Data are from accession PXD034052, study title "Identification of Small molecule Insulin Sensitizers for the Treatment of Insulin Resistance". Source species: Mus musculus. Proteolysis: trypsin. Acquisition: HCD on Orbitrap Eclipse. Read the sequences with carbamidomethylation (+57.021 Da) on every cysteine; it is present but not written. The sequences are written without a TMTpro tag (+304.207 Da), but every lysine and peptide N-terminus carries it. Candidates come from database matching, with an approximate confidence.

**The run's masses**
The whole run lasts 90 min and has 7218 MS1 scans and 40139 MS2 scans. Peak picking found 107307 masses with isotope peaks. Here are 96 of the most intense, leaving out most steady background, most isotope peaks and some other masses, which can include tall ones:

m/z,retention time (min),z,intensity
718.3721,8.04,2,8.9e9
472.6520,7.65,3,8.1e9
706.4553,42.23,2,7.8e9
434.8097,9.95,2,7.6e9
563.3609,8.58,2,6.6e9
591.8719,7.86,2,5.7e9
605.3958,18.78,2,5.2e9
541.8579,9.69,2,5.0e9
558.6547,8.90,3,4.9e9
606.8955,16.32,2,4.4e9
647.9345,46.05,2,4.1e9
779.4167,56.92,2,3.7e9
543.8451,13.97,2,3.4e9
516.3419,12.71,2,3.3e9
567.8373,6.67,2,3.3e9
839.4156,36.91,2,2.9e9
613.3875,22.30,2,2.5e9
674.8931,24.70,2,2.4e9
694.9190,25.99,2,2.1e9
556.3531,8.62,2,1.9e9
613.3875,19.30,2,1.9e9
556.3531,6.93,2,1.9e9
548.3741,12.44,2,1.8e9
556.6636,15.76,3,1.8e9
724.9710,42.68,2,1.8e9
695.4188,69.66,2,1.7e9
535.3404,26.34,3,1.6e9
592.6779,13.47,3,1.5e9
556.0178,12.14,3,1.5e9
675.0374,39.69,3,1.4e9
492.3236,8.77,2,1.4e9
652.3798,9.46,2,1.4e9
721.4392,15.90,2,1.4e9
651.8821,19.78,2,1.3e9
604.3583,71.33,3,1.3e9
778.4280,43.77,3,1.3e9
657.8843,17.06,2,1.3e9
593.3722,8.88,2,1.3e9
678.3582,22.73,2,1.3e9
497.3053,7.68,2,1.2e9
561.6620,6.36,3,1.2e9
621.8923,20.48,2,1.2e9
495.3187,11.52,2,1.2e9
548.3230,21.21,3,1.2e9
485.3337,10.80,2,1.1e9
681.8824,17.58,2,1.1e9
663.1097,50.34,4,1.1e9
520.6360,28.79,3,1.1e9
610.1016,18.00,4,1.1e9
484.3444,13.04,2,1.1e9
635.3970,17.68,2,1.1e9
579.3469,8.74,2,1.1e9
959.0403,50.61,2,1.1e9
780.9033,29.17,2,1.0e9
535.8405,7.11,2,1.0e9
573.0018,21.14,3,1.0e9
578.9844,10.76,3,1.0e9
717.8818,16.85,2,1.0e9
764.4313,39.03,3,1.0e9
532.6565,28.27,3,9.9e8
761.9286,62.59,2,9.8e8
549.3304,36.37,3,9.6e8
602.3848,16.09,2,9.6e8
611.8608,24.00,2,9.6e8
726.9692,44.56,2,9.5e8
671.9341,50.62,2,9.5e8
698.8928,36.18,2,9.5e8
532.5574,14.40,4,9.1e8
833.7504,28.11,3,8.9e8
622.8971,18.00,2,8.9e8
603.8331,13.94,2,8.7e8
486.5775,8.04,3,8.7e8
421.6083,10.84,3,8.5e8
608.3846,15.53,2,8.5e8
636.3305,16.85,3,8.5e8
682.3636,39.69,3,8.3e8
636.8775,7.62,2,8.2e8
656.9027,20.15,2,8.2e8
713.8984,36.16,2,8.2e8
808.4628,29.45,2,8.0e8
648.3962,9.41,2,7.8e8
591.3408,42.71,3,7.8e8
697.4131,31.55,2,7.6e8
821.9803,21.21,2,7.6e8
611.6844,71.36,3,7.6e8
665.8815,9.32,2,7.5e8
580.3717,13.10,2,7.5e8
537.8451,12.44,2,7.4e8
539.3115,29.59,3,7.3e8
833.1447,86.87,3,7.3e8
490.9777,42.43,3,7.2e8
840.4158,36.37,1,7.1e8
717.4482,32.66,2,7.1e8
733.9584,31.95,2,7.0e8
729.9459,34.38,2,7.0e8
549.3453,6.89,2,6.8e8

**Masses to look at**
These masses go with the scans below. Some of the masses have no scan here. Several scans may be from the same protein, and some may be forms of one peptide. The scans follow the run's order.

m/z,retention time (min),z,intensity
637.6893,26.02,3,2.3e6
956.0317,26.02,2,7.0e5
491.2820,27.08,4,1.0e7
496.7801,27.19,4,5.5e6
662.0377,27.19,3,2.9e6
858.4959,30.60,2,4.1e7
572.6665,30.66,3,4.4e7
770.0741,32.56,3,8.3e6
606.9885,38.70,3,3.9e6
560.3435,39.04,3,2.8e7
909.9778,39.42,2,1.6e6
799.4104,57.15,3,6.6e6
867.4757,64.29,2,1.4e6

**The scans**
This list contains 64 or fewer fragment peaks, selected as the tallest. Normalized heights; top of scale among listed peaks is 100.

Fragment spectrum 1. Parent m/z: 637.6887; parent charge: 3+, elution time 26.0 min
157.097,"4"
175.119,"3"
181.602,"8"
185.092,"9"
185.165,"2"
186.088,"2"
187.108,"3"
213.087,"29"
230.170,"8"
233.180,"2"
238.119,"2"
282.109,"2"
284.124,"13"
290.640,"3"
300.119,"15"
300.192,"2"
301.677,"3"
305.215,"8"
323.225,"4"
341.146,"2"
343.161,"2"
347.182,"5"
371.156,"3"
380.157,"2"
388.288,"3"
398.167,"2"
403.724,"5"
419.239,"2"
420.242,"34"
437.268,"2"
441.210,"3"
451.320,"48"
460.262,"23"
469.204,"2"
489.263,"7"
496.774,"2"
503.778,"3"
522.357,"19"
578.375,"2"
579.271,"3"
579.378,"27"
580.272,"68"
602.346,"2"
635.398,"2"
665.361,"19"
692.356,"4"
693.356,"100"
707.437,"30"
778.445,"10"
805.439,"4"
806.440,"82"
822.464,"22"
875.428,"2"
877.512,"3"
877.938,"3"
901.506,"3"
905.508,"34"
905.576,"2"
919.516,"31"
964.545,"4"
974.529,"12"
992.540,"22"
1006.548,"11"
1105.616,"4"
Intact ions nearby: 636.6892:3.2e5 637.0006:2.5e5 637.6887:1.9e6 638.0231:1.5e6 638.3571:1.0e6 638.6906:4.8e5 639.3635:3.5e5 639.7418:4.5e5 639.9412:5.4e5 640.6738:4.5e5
Plausible peptides: {"N[+0.9840]CIIVSPDAGGAK": "confident"}
Peak labels: 451.320 -> y_1 | 522.357 -> y_2 | 579.378 -> y_3 | 707.437 -> y_5 | 822.464 -> y_6 | 919.516 -> y_7 | 460.262 -> y_7++ | 1006.548 -> y_8 | 503.778 -> y_8++ | 1105.616 -> y_9 | 420.242 -> b_1 | 580.272 -> b_2 | 693.356 -> b_3 | 806.440 -> b_4 | 905.508 -> b_5 | 992.540 -> b_6 | 805.439 -> y_6-NH3 | 901.506 -> y_7-H2O | 974.529 -> b_6-H2O | 665.361 -> a_3 | 778.445 -> a_4 | 877.512 -> a_5 | 964.545 -> a_6 | 157.097 -> int(SP-CO) | 185.092 -> int(SP) | 186.088 -> int(AGG) | 187.108 -> int(VS) | 213.087 -> int(PD) | 282.109 -> int(SPD-H2O) | 284.124 -> int(PDA) | 300.119 -> int(SPD) | 300.192 -> int(IVS) | 341.146 -> int(PDAG) | 371.156 -> int(SPDA) | 398.167 -> int(PDAGG) | 469.204 -> int(PDAGGA) | 305.215 -> cleaved tag

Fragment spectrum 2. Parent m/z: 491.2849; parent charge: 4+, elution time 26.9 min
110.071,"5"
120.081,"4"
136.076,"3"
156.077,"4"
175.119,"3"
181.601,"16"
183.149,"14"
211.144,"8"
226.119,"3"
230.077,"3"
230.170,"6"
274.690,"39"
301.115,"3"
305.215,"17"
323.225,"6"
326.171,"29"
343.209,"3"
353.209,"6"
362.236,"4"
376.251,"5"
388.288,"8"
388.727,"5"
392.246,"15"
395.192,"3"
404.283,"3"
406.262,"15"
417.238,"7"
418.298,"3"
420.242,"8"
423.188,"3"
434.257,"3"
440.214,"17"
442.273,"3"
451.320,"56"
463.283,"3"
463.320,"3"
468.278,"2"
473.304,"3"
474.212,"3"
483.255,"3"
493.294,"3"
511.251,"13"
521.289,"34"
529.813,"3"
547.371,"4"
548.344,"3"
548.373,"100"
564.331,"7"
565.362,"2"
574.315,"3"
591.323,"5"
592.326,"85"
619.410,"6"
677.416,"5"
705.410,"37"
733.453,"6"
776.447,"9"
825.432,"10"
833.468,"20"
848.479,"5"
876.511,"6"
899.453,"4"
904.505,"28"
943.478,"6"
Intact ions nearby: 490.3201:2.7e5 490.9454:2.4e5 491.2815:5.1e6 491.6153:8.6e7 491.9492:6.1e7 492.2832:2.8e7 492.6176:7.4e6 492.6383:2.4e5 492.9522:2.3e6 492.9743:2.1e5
Plausible peptides: {"SEALAGAPLDNAPK": "confident"}
Peak labels: 451.320 -> y_1 | 548.373 -> y_2 | 274.690 -> y_2++ | 619.410 -> y_3 | 733.453 -> y_4 | 848.479 -> y_5 | 529.813 -> y_7++ | 392.246 -> b_1 | 521.289 -> b_2 | 592.326 -> b_3 | 705.410 -> b_4 | 776.447 -> b_5 | 833.468 -> b_6 | 904.505 -> b_7 | 574.315 -> b_3-H2O | 493.294 -> a_2 | 564.331 -> a_3 | 677.416 -> a_4 | 876.511 -> a_7 | 183.149 -> int(PL-CO) | 211.144 -> int(PL) | 226.119 -> int(GAP) | 230.077 -> int(DN) | 301.115 -> int(DNA) | 326.171 -> int(PLD) | 440.214 -> int(PLDN) | 511.251 -> int(PLDNA) | 305.215 -> cleaved tag

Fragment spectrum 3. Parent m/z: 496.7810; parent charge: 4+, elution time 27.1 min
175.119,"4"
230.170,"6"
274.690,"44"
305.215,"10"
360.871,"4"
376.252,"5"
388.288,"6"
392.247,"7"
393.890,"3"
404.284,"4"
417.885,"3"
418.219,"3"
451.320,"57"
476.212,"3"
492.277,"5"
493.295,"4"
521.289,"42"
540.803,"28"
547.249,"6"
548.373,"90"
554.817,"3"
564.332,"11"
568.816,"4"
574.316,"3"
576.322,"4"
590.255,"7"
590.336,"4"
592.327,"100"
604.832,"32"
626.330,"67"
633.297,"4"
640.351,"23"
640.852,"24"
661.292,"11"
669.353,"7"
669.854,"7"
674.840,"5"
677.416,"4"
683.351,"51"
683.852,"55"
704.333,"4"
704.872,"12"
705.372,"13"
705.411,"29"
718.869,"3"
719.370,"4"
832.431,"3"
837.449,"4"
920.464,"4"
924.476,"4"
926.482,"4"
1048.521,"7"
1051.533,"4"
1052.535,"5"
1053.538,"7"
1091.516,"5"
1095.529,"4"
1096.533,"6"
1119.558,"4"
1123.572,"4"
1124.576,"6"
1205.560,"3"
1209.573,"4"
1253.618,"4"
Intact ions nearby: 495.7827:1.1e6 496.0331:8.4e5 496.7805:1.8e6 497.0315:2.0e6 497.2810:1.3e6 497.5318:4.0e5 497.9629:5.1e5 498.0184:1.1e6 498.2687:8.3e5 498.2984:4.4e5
Relative to scan 2, the neutral mass is about 21.98 Da heavier. Recurring here: scan 2's b_1, b_2, b_3, b_4, y_1, y_2 and y_2++. Shifted by that mass, divided by the ion's charge: that scan's y_7++ to 540.803.
Plausible peptides: {"SEALAGAPLDNAPK + a sodium ion in place of a proton (+21.982 Da) (site open)": "fairly confident"}
Peak labels: 451.320 -> y_1 | 548.373 -> y_2 | 274.690 -> y_2++ | 492.277 -> y_6++ | 540.803 -> y_7++ | 576.322 -> y_8++ | 604.832 -> y_9++ | 640.351 -> y_10++ | 392.247 -> b_1 | 521.289 -> b_2 | 592.327 -> b_3 | 705.411 -> b_4 | 574.316 -> b_3-H2O | 493.295 -> a_2 | 564.332 -> a_3 | 677.416 -> a_4 | 305.215 -> cleaved tag | 640.852 -> y_10++ isotope

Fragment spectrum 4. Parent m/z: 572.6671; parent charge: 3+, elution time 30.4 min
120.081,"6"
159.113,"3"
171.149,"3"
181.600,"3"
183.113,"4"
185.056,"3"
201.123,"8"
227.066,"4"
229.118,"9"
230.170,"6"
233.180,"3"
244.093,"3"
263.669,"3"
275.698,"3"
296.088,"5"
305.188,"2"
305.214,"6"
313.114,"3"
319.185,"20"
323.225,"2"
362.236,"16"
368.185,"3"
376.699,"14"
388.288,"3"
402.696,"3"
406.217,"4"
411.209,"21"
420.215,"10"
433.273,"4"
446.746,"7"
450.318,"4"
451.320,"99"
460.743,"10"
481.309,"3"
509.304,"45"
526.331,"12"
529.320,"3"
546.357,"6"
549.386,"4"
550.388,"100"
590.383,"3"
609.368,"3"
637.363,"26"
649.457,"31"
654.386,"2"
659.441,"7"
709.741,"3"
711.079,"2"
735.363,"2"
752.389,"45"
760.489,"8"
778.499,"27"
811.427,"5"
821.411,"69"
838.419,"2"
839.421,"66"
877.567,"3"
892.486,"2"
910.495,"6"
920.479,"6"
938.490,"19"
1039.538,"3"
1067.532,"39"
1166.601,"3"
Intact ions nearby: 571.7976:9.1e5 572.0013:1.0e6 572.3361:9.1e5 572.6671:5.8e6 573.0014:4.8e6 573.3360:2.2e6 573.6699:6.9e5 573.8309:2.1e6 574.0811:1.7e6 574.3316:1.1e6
Plausible peptides: {"GFQDSVEVVK": "confident"}
Peak labels: 451.320 -> y_1 | 550.388 -> y_2 | 275.698 -> y_2++ | 649.457 -> y_3 | 778.499 -> y_4 | 877.567 -> y_5 | 362.236 -> b_1 | 509.304 -> b_2 | 637.363 -> b_3 | 752.389 -> b_4 | 839.421 -> b_5 | 938.490 -> b_6 | 1067.532 -> b_7 | 1166.601 -> b_8 | 760.489 -> y_4-H2O | 735.363 -> b_4-NH3 | 821.411 -> b_5-H2O | 920.479 -> b_6-H2O | 481.309 -> a_2 | 609.368 -> a_3 | 811.427 -> a_5 | 910.495 -> a_6 | 1039.538 -> a_7 | 201.123 -> int(VE-CO) | 229.118 -> int(VE) | 244.093 -> int(QD) | 120.081 -> Imm-F | 305.214 -> cleaved tag

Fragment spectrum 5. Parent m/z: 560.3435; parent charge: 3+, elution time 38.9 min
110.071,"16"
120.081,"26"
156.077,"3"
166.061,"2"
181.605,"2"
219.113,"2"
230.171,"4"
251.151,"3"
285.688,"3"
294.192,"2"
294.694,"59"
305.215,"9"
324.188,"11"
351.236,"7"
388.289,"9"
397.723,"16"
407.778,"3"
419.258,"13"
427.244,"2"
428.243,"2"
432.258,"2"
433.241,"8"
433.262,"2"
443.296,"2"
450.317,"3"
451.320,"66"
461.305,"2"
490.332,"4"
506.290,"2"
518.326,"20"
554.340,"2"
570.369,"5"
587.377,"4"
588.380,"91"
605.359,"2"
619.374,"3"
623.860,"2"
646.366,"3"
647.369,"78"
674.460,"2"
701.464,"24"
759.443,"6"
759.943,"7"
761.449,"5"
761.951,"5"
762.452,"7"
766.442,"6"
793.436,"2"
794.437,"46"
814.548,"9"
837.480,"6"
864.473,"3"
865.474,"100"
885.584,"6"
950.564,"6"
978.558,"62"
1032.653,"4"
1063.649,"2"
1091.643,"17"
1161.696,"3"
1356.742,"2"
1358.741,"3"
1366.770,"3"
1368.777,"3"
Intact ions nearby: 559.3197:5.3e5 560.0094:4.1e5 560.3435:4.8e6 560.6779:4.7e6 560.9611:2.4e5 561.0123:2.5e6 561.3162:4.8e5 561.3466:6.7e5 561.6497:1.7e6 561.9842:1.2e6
Plausible peptides: {"NVEFALIHK": "confident"}
Peak labels: 451.320 -> y_1 | 588.380 -> y_2 | 294.694 -> y_2++ | 701.464 -> y_3 | 351.236 -> y_3++ | 814.548 -> y_4 | 407.778 -> y_4++ | 885.584 -> y_5 | 443.296 -> y_5++ | 1032.653 -> y_6 | 1161.696 -> y_7 | 419.258 -> b_1 | 518.326 -> b_2 | 647.369 -> b_3 | 794.437 -> b_4 | 865.474 -> b_5 | 978.558 -> b_6 | 1091.643 -> b_7 | 570.369 -> y_2-H2O | 490.332 -> a_2 | 619.374 -> a_3 | 766.442 -> a_4 | 837.480 -> a_5 | 950.564 -> a_6 | 1063.649 -> a_7 | 554.340 -> precursor-H2O+++ | 219.113 -> int(FA) | 251.151 -> int(IH) | 110.071 -> Imm-H | 120.081 -> Imm-F | 305.215 -> cleaved tag

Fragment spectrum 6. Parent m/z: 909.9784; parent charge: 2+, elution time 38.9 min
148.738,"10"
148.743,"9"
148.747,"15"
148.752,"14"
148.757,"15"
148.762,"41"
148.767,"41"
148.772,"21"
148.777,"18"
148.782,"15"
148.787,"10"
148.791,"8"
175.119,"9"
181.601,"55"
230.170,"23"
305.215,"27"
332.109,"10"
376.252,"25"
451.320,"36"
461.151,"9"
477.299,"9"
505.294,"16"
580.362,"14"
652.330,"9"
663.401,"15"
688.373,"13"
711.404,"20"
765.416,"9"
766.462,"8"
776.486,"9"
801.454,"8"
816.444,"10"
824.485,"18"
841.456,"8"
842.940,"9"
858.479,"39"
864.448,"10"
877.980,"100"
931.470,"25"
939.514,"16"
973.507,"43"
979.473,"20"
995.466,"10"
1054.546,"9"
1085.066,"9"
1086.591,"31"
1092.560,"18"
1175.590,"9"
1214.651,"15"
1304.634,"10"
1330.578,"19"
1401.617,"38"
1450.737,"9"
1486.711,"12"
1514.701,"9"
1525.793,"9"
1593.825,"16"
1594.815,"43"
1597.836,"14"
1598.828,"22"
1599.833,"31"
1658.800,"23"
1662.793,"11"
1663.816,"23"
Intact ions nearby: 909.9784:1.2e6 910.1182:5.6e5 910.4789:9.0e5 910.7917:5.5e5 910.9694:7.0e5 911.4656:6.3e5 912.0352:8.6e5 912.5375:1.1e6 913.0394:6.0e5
Plausible peptides: {"AEM[+15.9949]LDDLMEK": "confident"}
Peak labels: 451.320 -> y_1 | 580.362 -> y_2 | 711.404 -> y_3 | 824.485 -> y_4 | 939.514 -> y_5 | 1054.546 -> y_6 | 376.252 -> b_1 | 505.294 -> b_2 | 652.330 -> b_3 | 765.416 -> b_4 | 995.466 -> b_6 | 816.444 -> b_5-CH4SO | 931.470 -> b_6-CH4SO | 1175.590 -> b_8-CH4SO | 1304.634 -> b_9-CH4SO | 477.299 -> a_2 | 877.980 -> precursor-CH4SO++ | 305.215 -> cleaved tag

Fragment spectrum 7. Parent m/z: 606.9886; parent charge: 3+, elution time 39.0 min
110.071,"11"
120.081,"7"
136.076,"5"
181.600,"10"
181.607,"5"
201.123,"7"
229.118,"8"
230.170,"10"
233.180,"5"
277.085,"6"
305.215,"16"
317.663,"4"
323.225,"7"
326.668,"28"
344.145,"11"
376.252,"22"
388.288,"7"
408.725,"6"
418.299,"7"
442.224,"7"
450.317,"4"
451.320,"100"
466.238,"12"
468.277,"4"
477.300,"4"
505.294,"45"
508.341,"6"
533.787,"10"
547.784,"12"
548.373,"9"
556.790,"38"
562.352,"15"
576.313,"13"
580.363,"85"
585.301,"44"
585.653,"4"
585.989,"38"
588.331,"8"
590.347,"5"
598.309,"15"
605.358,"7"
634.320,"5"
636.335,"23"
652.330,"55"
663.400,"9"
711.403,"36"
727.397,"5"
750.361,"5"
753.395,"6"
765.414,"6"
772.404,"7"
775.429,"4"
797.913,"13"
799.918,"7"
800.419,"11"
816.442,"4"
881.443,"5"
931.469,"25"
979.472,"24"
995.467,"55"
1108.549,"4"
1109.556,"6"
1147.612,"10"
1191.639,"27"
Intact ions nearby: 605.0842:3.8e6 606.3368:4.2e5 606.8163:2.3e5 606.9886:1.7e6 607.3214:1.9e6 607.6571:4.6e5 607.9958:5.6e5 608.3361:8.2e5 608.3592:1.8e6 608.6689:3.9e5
Same neutral mass as scan 6, in a different charge state and at about the same time. The peaks in common include scan 6's b_1, b_2, b_3, b_4, b_6, y_1, y_2 and y_3.
Plausible peptides: {"AEM[+15.9949]LDDLMEK": "confident"}
Peak labels: 451.320 -> y_1 | 580.363 -> y_2 | 711.403 -> y_3 | 376.252 -> b_1 | 505.294 -> b_2 | 652.330 -> b_3 | 765.414 -> b_4 | 995.467 -> b_6 | 1108.549 -> b_7 | 562.352 -> y_2-H2O | 588.331 -> b_3-CH4SO | 634.320 -> b_3-H2O | 816.442 -> b_5-CH4SO | 931.469 -> b_6-CH4SO | 477.300 -> a_2 | 585.653 -> precursor-CH4SO+++ | 201.123 -> int(LD-CO) | 229.118 -> int(LD) | 277.085 -> int(EM[+15.9949]) | 344.145 -> int(LDD) | 305.215 -> cleaved tag | 1109.556 -> b_7 isotope

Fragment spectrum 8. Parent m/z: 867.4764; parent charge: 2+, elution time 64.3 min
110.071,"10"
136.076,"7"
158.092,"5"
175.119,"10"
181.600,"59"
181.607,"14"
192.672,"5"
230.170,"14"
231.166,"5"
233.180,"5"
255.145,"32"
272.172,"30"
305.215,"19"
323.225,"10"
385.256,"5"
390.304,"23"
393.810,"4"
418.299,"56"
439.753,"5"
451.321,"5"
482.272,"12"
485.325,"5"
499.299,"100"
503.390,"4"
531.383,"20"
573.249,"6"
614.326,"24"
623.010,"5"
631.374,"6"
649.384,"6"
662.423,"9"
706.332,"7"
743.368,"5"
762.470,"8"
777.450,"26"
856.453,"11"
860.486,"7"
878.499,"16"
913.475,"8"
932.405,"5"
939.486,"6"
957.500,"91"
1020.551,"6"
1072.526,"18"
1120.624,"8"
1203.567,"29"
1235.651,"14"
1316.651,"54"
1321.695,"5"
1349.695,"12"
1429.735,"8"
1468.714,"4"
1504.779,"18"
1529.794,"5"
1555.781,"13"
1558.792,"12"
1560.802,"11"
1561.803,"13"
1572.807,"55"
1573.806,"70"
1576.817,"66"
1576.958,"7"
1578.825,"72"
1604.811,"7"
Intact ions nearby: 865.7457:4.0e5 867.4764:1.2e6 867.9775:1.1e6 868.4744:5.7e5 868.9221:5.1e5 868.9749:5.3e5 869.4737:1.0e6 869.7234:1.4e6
Plausible peptides: unassigned

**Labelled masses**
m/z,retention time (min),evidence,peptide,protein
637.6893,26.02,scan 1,N[+0.9840]CIIVSPDAGGAK,Prps2
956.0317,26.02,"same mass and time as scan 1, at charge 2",N[+0.9840]CIIVSPDAGGAK,Prps2
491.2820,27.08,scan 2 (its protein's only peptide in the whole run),SEALAGAPLDNAPK,Mrpl12 (rests on one peptide)
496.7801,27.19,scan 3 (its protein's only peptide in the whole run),SEALAGAPLDNAPK + a sodium ion in place of a proton (+21.982 Da) (site open),Mrpl12 (rests on one peptide)
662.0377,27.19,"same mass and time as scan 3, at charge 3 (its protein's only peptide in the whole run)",SEALAGAPLDNAPK + a sodium ion in place of a proton (+21.982 Da) (site open),Mrpl12 (rests on one peptide)
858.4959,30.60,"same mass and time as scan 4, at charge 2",GFQDSVEVVK,Kct2 (or a close relative)
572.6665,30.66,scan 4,GFQDSVEVVK,Kct2 (or a close relative)
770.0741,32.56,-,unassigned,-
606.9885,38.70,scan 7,AEM[+15.9949]LDDLMEK,Ak2
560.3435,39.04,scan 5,NVEFALIHK,Prps2
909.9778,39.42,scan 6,AEM[+15.9949]LDDLMEK,Ak2
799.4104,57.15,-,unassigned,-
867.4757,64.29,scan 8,unassigned,-

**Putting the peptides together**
- Scans 1 and 5: 2 peptides of Ribose-phosphate pyrophosphokinase 2 (Prps2, Q9CS42). These scans cover residues 164-176 and 186-194 of its 318 residues.